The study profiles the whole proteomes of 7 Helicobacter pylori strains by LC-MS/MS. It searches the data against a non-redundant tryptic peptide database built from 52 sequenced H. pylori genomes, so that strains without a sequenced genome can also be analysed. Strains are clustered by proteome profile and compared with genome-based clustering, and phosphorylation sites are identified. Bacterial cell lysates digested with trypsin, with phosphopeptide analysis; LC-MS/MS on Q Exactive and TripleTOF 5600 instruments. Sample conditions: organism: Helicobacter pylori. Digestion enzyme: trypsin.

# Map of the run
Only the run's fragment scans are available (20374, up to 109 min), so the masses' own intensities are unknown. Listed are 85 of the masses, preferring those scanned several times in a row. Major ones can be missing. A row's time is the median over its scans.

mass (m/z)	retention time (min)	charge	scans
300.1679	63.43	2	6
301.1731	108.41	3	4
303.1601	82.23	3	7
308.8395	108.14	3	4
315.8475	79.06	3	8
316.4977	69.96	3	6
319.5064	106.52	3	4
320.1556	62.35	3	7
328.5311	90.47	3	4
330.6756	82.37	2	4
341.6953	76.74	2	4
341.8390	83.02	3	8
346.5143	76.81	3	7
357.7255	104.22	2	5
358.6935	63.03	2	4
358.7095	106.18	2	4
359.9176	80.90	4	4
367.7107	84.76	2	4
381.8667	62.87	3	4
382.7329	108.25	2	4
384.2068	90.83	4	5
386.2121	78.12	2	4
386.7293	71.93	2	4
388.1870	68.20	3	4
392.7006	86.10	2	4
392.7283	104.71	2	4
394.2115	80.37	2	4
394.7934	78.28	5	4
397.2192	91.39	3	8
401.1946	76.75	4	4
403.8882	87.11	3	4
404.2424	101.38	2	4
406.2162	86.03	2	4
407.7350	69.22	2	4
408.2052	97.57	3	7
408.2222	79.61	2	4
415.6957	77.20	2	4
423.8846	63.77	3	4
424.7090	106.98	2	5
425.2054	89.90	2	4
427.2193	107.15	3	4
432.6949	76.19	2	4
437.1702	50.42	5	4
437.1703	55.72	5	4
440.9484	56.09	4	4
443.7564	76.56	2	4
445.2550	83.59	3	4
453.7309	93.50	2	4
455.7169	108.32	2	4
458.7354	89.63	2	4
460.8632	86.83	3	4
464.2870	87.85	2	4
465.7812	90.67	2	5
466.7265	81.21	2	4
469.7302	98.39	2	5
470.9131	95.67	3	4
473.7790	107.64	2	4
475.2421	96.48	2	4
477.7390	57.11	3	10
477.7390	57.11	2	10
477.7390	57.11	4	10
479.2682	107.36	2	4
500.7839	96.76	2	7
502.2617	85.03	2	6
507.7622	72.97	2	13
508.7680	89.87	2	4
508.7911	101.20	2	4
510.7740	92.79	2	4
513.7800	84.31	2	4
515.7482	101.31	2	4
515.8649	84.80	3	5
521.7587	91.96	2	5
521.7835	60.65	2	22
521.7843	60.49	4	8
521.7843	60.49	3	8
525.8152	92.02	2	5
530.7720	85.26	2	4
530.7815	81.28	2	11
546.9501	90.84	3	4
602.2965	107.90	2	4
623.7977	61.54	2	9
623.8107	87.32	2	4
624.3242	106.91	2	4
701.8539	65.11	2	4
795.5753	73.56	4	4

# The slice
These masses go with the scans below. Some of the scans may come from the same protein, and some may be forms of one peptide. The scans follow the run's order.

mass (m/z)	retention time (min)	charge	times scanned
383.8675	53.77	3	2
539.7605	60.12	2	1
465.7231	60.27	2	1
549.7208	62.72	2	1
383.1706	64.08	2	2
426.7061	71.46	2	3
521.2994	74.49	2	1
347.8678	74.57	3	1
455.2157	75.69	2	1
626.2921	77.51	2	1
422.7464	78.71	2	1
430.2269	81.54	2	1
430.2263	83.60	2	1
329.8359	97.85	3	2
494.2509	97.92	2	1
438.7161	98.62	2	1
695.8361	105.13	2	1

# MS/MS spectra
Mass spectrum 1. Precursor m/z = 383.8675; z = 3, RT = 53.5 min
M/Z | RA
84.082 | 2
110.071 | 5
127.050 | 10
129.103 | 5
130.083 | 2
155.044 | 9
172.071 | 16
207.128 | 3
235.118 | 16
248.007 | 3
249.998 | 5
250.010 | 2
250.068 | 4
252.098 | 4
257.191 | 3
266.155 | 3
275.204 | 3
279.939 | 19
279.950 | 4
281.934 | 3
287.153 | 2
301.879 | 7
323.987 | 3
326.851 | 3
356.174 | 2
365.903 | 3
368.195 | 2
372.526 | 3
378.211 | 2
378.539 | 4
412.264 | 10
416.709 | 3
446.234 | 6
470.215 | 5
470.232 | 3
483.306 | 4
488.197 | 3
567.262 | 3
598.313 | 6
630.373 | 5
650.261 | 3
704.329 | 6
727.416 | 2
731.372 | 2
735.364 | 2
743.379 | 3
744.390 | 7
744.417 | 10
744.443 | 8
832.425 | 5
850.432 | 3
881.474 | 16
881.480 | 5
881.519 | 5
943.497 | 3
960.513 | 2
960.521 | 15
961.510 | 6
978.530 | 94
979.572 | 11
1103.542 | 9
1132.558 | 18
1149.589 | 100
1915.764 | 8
Peak identities:
- y2, 275.204
- y3, 412.264
- y4, 483.306
- y5, 630.373
- y6, 744.417
- y7, 881.474
- y8, 978.530
- b2, 172.071
- y1-H2O, 129.103
- y8-NH3, 961.510
- b2-NH3, 155.044
- b3-NH3, 252.098
- b6-NH3, 650.261
- parent, 1149.589
- int. FAH, 356.174
- int. HNFA, 470.215
- int. PHNFAH, 704.329
- immonium K-NH3, 84.082
- immonium H, 110.071
Interpretation: GNPHNFAHKK (0.99)
Source protein: Heme oxygenase HugZ (hugZ, O25087)

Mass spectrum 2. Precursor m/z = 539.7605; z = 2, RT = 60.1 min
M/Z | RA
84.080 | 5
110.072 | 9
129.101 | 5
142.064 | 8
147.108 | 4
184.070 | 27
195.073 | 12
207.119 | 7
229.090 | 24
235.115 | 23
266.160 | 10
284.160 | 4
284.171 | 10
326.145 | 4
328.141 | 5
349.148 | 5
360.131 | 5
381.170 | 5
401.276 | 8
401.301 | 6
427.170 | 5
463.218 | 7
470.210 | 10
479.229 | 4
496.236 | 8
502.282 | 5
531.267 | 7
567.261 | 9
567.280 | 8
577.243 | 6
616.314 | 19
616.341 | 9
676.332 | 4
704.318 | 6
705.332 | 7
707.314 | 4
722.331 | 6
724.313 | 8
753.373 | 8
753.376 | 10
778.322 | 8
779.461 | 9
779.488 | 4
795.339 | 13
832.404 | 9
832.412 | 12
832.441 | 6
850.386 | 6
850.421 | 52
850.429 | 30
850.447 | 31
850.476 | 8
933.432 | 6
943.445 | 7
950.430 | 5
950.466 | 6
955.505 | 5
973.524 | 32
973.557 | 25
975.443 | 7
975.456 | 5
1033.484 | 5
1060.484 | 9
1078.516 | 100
Peak identities:
- y2, 284.171
- y4, 502.282
- y5, 616.314
- y6, 753.376
- y7, 850.429
- b2, 229.090
- b3, 326.145
- b5, 577.243
- b6, 724.313
- b7, 795.339
- y1-H2O, 129.101
- y2-H2O, 266.160
- b7-NH3, 778.322
- parent, 1078.516
- immonium K-NH3, 84.080
- immonium H, 110.072
Interpretation: [+57.0215]-GNPHNFAHK (0.70)
Source protein: Heme oxygenase HugZ (hugZ, O25087), if the peptide is right

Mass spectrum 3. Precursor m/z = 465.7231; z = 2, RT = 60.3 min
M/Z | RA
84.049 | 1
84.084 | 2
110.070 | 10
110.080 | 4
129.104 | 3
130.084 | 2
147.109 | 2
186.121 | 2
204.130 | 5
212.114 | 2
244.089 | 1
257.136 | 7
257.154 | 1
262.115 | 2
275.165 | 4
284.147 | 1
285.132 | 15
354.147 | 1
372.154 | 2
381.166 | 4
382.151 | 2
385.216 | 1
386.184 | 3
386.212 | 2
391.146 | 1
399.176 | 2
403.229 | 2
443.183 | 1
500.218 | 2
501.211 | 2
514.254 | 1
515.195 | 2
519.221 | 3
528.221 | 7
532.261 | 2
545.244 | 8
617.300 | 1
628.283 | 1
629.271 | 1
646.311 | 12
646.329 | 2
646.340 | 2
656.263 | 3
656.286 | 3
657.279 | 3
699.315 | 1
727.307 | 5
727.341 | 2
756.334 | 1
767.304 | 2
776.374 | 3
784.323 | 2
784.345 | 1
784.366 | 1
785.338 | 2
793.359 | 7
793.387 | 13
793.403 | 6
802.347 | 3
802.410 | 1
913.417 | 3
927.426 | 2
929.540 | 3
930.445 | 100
Peak identities:
- y2, 204.130
- y4, 403.229
- y6, 646.311
- y7, 793.387
- b2, 285.132
- b3, 399.176
- b4, 528.221
- b5, 656.286
- b6, 727.307
- b7, 784.345
- y1-NH3, 130.084
- y4-H2O, 385.216
- y5-H2O, 514.254
- b3-H2O, 381.166
- b3-NH3, 382.151
- b7-NH3, 767.304
- a2, 257.136
- a5, 628.283
- a6, 699.315
- parent, 930.445
- int. FNEQ, 519.221
- immonium H, 110.070
Interpretation: HFNEQAGK (0.99)
Source protein: Thiol peroxidase (tpx, A0ABD7CCR1)

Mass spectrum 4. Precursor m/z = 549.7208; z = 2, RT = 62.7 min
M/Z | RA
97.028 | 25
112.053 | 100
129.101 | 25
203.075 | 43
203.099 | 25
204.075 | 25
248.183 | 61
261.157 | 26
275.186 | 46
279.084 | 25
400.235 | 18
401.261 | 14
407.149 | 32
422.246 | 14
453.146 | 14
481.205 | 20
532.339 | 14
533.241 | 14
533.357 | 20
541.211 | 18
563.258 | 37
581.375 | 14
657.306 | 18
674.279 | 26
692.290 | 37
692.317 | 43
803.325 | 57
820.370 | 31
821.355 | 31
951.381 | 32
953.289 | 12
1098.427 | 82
Peak identities:
- y2, 261.157
- y5, 563.258
- y6, 692.290
- y7, 820.370
- b2, 279.084
- b3, 407.149
- y1-H2O, 129.101
- y6-H2O, 674.279
- y7-NH3, 803.325
- parent-NH3++, 541.211
Interpretation: M[+15.9949]MQEAC[+57.0215]ANK (0.55); else MM[+15.9949]QEAC[+57.0215]ANK (0.40)
Source protein: Malonyl CoA-acyl carrier protein transacylase (BB432_01315, A0AAX0RLB7)

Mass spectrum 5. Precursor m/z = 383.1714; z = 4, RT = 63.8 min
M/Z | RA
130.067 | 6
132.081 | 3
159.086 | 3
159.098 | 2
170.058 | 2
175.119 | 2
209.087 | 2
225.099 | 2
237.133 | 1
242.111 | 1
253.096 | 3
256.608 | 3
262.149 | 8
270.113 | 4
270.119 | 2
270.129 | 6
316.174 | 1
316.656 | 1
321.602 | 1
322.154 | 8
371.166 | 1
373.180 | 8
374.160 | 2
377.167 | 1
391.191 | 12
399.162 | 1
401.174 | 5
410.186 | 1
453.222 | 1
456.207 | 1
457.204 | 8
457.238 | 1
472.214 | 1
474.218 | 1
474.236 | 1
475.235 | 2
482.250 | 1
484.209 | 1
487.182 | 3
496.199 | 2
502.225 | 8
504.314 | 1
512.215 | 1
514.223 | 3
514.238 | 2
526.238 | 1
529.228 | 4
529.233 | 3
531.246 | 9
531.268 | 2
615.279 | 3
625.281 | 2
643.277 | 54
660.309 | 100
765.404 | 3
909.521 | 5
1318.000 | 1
Peak identities: none made
Interpretation: unidentified

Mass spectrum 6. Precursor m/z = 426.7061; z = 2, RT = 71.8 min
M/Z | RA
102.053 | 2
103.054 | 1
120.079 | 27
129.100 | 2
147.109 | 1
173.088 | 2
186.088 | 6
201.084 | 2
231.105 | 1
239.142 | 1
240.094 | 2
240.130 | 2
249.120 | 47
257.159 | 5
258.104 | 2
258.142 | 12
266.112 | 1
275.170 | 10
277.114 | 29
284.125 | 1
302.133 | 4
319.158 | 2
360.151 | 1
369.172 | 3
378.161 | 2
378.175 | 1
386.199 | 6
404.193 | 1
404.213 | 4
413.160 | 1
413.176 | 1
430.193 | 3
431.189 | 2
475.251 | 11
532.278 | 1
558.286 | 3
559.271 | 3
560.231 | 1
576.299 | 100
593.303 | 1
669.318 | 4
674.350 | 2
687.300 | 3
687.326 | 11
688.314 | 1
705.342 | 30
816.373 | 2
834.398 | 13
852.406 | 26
Peak identities:
- y2, 275.170
- y3, 404.213
- y4, 475.251
- y5, 576.299
- y6, 705.342
- b2, 277.114
- b3, 378.161
- y1-H2O, 129.100
- y2-H2O, 257.159
- y2-NH3, 258.142
- y3-H2O, 386.199
- y5-H2O, 558.286
- y5-NH3, 559.271
- y6-H2O, 687.326
- y6-NH3, 688.314
- b3-H2O, 360.151
- b4-H2O, 431.189
- b5-H2O, 560.231
- a2, 249.120
- parent, 852.406
- int. ETA-H2O, 284.125
- int. ETA, 302.133
- int. TAEQ, 430.193
- immonium E, 102.053
- immonium F, 120.079
Interpretation: FETAEQK (0.99)
Source protein: DNA-binding protein HU (hup, Q9ZL08)

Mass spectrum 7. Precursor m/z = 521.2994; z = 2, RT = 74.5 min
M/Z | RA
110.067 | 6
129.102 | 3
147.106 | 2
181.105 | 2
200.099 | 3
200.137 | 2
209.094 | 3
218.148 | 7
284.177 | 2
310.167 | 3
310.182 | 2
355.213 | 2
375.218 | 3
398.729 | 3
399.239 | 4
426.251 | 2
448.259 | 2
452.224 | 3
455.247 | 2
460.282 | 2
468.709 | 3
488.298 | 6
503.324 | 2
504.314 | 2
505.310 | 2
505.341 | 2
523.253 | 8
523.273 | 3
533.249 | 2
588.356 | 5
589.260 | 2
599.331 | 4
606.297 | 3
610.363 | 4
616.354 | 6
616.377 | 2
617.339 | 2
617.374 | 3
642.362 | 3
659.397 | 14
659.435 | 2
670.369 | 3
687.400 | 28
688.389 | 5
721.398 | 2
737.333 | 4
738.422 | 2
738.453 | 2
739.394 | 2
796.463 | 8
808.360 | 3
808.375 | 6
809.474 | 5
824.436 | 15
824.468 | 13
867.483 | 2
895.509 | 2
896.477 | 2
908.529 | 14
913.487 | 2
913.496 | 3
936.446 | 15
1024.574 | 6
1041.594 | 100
Peak identities:
- y2, 218.148
- y3, 355.213
- y4, 426.251
- b3, 375.218
- b4, 488.298
- b5, 616.354
- b6, 687.400
- b7, 824.468
- b8, 895.509
- b8++, 448.259
- b5-NH3, 599.331
- b6-NH3, 670.369
- a7, 796.463
Interpretation: RAFIQAHAK (0.99)
Source protein: DNA gyrase subunit B (gyrB, P55992)

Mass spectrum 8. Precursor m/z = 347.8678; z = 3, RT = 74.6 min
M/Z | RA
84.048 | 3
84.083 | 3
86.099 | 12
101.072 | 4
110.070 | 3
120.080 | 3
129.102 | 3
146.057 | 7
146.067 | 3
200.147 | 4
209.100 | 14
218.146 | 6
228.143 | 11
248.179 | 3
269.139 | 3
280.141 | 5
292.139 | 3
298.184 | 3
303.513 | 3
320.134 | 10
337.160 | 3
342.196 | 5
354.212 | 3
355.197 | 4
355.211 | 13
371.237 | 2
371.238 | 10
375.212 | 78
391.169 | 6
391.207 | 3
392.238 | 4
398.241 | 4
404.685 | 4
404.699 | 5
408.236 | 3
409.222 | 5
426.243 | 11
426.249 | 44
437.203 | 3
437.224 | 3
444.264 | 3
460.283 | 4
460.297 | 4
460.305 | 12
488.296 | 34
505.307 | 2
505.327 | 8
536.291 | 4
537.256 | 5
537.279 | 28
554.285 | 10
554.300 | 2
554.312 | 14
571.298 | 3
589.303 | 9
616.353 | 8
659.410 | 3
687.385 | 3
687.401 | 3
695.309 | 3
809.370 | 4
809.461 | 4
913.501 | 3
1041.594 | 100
The same neutral mass as scan 7, at another charge and at about the same time. Recurring here: that scan's b3, b4, b5, b6, y2, y3 and y4.
Peak identities:
- y2, 218.146
- y3, 355.211
- y4, 426.249
- y5, 554.300
- b2, 228.143
- b3, 375.212
- b4, 488.296
- b5, 616.353
- b6, 687.401
- y1-H2O, 129.102
- y4-H2O, 408.236
- y4-NH3, 409.222
- y5-NH3, 537.279
- y5-NH3++, 269.139
- a2, 200.147
- a4, 460.297
- parent-NH3+++, 342.196
- parent, 1041.594
- int. AHA, 280.141
- int. QAH, 337.160
- immonium L/I, 86.099
- immonium H, 110.070
- immonium F, 120.080
Interpretation: RAFIQAHAK (0.99)
Source protein: DNA gyrase subunit B (gyrB, P55992)

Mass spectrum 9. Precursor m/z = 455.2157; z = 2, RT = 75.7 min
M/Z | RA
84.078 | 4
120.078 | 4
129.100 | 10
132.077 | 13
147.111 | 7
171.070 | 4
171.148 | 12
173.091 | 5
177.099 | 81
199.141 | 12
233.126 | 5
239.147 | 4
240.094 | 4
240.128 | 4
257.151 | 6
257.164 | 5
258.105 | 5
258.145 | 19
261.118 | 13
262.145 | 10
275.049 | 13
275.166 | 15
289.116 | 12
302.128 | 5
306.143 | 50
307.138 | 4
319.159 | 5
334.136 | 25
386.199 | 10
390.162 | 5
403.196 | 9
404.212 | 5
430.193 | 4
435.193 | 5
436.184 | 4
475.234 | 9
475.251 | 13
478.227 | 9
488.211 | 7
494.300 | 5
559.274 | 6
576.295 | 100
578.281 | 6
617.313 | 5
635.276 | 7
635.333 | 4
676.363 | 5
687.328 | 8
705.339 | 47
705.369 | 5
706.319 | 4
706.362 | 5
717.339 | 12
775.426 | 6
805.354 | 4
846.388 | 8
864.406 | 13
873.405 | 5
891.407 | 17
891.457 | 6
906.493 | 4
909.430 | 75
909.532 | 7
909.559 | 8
Against scan 6, the neutral mass is about 57.02 Da heavier. Shared peaks include scan 6's y3, y4, y5 and y6. Shifted by that mass: that scan's b2 to 334.136.
Peak identities:
- y1, 147.111
- y3, 404.212
- y4, 475.251
- y5, 576.295
- y6, 705.339
- b2, 334.136
- b3, 435.193
- b5, 635.276
- y1-H2O, 129.100
- y2-NH3, 258.145
- y3-H2O, 386.199
- y5-NH3, 559.274
- y6-H2O, 687.328
- b4-H2O, 488.211
- a1, 177.099
- a2, 306.143
- parent, 909.430
- int. TA, 173.091
- int. EQ, 258.105
- int. TAEQ, 430.193
- immonium F, 120.078
Interpretation: [+57.0215]-FETAEQK (0.85)
Source protein: DNA-binding protein HU (hup, Q9ZL08)

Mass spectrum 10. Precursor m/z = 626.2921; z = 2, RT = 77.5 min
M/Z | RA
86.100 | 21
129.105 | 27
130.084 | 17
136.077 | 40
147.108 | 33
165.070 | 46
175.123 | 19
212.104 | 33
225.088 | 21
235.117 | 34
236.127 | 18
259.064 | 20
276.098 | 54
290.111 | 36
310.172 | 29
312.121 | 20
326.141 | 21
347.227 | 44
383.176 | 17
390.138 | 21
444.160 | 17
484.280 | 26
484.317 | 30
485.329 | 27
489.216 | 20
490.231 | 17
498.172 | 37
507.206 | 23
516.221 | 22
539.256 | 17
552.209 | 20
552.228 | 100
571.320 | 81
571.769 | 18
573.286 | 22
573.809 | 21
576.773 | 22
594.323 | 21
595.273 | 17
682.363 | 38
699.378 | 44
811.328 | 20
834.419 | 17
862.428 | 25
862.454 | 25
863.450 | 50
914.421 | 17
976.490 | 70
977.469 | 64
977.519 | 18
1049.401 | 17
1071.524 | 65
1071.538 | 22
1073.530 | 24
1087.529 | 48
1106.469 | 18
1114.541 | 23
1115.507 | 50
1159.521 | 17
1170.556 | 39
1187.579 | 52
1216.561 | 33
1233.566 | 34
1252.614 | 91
Peak identities:
- y3, 347.227
- y4, 484.280
- y5, 571.320
- y6, 699.378
- y7, 862.454
- y8, 976.490
- b2, 276.098
- b3, 390.138
- y1-NH3, 130.084
- y6-NH3, 682.363
- y9-NH3, 1087.529
- b2-CH4SO, 212.104
- int. YQSH, 516.221
- immonium Y, 136.077
Interpretation: M[+15.9949]QNYQSHSIK (0.99)
Source protein: DNA gyrase subunit B (gyrB, P55992)

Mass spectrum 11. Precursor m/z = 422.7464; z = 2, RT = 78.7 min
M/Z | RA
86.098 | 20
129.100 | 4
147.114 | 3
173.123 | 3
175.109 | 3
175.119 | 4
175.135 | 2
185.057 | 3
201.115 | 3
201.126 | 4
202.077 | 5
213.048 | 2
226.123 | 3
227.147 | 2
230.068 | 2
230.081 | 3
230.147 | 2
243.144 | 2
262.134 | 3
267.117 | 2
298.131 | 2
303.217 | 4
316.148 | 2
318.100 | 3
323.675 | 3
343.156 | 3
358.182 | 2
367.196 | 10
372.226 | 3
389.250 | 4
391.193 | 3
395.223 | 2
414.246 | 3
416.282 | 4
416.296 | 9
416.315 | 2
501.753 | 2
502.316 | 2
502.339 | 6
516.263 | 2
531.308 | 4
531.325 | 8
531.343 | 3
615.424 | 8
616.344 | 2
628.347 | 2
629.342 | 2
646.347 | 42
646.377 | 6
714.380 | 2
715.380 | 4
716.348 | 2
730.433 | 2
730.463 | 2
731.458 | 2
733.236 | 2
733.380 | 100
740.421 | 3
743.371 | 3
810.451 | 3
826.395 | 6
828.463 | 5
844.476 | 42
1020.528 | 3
Peak identities:
- y1, 147.114
- y3, 389.250
- y4, 502.339
- y5, 615.424
- y6, 730.433
- b2, 230.081
- b3, 343.156
- y3-NH3, 372.226
- b2-NH3, 213.048
- immonium L/I, 86.098
Interpretation: NDLLNKK (0.90)
Source protein: Secreted protein (NCTC13338_01250, A0A377IS38)

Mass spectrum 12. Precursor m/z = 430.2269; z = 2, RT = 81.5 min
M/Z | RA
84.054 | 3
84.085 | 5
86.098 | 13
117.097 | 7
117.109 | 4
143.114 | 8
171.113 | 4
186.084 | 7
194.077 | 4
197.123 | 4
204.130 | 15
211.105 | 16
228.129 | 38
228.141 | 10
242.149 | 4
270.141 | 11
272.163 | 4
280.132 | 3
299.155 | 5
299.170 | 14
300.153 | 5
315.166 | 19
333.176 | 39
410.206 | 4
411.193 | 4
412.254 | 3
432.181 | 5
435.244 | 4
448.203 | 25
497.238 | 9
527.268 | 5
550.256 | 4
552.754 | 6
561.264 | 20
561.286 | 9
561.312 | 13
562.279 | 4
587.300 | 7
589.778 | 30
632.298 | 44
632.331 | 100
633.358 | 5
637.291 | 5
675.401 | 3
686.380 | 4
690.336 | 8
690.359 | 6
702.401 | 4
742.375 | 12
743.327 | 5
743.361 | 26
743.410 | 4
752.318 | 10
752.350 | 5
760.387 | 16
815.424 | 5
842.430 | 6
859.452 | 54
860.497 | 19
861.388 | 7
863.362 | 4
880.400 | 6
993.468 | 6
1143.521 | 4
Peak identities:
- y2, 333.176
- y3, 448.203
- y4, 561.286
- y5, 632.331
- y6, 760.387
- b3, 299.170
- b4, 412.254
- y2-H2O, 315.166
- y6-H2O, 742.375
- y6-NH3, 743.361
- b2-NH3, 211.105
- parent, 859.452
- int. ALD, 300.153
- immonium L/I, 86.098
Interpretation: VQALDEK[+57.0215] (0.70); else VQALDE[+57.0215]K (0.05)
Source protein: Neuraminyllactose-binding hemagglutinin (F7218_04580, A0A1Q4MYX9), if the peptide is right

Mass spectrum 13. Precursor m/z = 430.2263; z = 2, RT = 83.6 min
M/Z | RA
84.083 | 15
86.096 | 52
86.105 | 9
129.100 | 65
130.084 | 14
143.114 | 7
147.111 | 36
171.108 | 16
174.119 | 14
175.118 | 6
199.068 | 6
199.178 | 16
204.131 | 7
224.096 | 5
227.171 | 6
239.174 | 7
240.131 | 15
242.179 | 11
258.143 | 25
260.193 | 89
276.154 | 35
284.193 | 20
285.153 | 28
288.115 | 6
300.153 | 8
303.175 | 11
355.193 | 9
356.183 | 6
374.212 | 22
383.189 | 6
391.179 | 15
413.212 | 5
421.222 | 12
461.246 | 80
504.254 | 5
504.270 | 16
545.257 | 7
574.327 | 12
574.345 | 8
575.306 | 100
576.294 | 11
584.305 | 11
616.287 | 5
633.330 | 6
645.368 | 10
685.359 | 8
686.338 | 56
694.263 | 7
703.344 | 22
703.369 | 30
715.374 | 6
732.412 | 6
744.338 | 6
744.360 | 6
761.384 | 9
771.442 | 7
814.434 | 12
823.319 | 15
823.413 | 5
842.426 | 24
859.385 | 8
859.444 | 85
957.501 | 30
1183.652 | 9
Peak identities:
- y1, 147.111
- y2, 276.154
- y3, 391.179
- y4, 504.270
- y5, 575.306
- y6, 703.369
- b2, 285.153
- b5, 584.305
- y1-NH3, 130.084
- y2-H2O, 258.143
- y6-H2O, 685.359
- y6-NH3, 686.338
- a1, 129.100
- parent-H2O++, 421.222
- int. ALD, 300.153
- immonium L/I, 86.096
Interpretation: [+57.0215]-VQALDEK (0.90)
Source protein: Neuraminyllactose-binding hemagglutinin (F7218_04580, A0A1Q4MYX9)

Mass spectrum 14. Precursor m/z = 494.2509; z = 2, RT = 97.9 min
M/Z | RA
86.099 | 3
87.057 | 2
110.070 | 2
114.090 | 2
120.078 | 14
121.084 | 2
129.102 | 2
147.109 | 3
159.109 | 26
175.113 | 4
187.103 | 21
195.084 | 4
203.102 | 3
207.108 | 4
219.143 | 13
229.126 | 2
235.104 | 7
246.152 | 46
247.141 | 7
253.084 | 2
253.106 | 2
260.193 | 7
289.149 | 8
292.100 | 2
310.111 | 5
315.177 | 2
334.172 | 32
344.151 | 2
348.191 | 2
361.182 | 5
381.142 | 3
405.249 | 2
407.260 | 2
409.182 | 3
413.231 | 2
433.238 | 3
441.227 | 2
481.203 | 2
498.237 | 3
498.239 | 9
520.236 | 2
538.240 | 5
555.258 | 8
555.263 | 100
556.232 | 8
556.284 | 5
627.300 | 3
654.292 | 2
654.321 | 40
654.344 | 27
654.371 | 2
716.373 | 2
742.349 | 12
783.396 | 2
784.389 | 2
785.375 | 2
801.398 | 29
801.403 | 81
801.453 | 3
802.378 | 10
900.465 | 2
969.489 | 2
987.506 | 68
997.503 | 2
Peak identities:
- y2, 246.152
- y3, 361.182
- y4, 498.239
- y5, 555.263
- y6, 654.321
- y7, 801.403
- y8, 900.465
- b2, 187.103
- b3, 334.172
- b4, 433.238
- b7, 742.349
- y2-NH3, 229.126
- y3-NH3, 344.151
- y4-NH3, 481.203
- y5-NH3, 538.240
- y7-H2O, 783.396
- y7-NH3, 784.389
- a2, 159.109
- a4, 405.249
- int. VF, 247.141
- int. GHD, 310.111
- int. VGHD, 409.182
- immonium H, 110.070
- immonium F, 120.078
Interpretation: SVFVGHDAR (0.99)
Source protein: Phospho-sugar mutase (BB451_06570, A0AB73QKW8)

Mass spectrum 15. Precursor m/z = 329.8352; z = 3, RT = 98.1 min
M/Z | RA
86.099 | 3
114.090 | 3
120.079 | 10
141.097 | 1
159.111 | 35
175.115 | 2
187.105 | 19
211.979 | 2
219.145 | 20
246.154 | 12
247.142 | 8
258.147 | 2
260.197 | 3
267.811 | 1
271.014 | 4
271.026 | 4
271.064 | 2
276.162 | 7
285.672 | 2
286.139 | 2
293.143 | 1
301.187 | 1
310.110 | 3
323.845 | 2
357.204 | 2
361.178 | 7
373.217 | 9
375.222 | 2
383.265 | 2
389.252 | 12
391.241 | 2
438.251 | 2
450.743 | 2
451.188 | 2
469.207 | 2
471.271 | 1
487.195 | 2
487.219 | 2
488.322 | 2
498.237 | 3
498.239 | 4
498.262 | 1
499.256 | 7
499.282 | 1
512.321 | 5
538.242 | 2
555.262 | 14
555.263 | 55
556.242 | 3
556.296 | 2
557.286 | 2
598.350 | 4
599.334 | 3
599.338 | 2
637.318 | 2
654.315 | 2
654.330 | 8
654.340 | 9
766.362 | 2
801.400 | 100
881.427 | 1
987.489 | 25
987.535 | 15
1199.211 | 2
The same neutral mass as scan 14, at another charge and at about the same time. The peaks in common include that scan's b2, y2, y3, y4, y5, y6 and y7.
Peak identities:
- y1, 175.115
- y2, 246.154
- y3, 361.178
- y4, 498.239
- y5, 555.263
- y6, 654.330
- y7, 801.400
- y8++, 450.743
- b2, 187.105
- y5-NH3, 538.242
- y6-NH3, 637.318
- a2, 159.111
- parent, 987.489
- int. VF, 247.142
- int. GHD, 310.110
- immonium F, 120.079
Interpretation: SVFVGHDAR (0.99)
Source protein: Phospho-sugar mutase (BB451_06570, A0AB73QKW8)

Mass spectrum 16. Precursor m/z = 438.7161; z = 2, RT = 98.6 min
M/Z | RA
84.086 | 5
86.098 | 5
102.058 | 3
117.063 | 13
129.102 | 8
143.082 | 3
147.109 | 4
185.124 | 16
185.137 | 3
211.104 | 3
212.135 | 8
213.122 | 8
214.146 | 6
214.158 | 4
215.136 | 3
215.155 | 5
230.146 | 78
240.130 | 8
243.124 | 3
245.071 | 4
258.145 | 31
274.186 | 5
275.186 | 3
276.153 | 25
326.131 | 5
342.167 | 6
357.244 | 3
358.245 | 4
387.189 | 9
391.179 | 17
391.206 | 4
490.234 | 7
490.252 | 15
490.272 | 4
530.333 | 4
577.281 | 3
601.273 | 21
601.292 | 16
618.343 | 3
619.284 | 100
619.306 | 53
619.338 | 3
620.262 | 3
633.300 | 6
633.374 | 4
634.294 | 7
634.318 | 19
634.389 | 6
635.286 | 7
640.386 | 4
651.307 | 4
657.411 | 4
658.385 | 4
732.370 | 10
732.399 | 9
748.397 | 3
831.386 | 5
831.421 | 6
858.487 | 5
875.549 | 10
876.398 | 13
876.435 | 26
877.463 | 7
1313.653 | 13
Peak identities:
- y2, 276.153
- y3, 391.179
- y4, 490.252
- y5, 619.284
- b2, 258.145
- b3, 387.189
- b5, 601.292
- y1-H2O, 129.102
- b2-H2O, 240.130
- a2, 230.146
- parent, 876.435
Interpretation: EKEVDEK (0.75)
Source protein: a variant or close relative of Secreted protein (NCTC13338_01250, A0A377IS38), if the peptide is right

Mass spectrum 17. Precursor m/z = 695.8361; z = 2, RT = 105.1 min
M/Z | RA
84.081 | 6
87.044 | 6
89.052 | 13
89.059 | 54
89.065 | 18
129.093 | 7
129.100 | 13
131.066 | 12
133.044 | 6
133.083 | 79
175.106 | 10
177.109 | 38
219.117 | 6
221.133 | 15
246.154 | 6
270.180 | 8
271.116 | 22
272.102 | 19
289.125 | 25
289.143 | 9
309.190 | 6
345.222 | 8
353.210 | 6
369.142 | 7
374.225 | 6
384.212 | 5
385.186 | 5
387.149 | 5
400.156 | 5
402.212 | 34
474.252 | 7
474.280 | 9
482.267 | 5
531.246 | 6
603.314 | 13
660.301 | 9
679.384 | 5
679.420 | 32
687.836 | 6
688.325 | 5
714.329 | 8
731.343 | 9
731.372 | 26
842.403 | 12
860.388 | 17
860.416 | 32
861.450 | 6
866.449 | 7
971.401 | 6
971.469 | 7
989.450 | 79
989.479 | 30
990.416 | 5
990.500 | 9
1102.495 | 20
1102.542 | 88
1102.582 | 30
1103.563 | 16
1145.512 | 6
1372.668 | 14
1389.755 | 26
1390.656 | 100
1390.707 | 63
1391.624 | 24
Peak identities:
- y2, 246.154
- y3, 345.222
- y5, 603.314
- y6, 731.372
- y7, 860.416
- y8, 989.450
- y9, 1102.542
- b3, 402.212
- b5, 660.301
- b9, 1145.512
- y6-NH3, 714.329
- y7-H2O, 842.403
- b2-NH3, 272.102
- b3-H2O, 384.212
- b3-NH3, 385.186
- a1, 133.044
- a3, 374.225
- parent, 1390.656
- int. EEQ-H2O, 369.142
- int. EEQ, 387.149
- immonium K-NH3, 84.081
Interpretation: C[+57.0215]KIEEQEEVAR (0.90)
Source protein: DNA polymerase III subunit alpha (dnaE, Q9ZJF9)

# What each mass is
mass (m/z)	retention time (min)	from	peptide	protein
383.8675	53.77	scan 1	GNPHNFAHKK	hugZ
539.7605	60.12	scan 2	[+57.0215]-GNPHNFAHK (uncertain)	hugZ, if the peptide is right
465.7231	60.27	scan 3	HFNEQAGK	tpx
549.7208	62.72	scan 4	M[+15.9949]MQEAC[+57.0215]ANK (site uncertain)	Malonyl CoA-acyl carrier protein transacylase (A0AAX0RLB7)
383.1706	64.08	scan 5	no label	-
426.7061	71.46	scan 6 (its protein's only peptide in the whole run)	FETAEQK	hup (rests on one peptide)
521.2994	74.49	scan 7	RAFIQAHAK	gyrB
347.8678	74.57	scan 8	RAFIQAHAK	gyrB
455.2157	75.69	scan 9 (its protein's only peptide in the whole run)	[+57.0215]-FETAEQK	hup (rests on one peptide)
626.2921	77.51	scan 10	M[+15.9949]QNYQSHSIK	gyrB
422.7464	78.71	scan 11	NDLLNKK	Secreted protein (A0A377IS38)
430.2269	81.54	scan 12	VQALDEK[+57.0215] (uncertain)	Neuraminyllactose-binding hemagglutinin (A0A1Q4MYX9), if the peptide is right
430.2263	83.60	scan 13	[+57.0215]-VQALDEK	Neuraminyllactose-binding hemagglutinin (A0A1Q4MYX9)
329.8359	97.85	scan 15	SVFVGHDAR	Phospho-sugar mutase (A0AB73QKW8)
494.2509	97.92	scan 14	SVFVGHDAR	Phospho-sugar mutase (A0AB73QKW8)
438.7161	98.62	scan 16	EKEVDEK (uncertain)	a variant or close relative of Secreted protein (A0A377IS38), if the peptide is right
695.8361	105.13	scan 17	C[+57.0215]KIEEQEEVAR	dnaE

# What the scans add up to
- Scans 7, 8 and 10: 2 peptides of DNA gyrase subunit B (gyrB, P55992). These scans cover residues 1-10 and 758-766 of its 773 residues.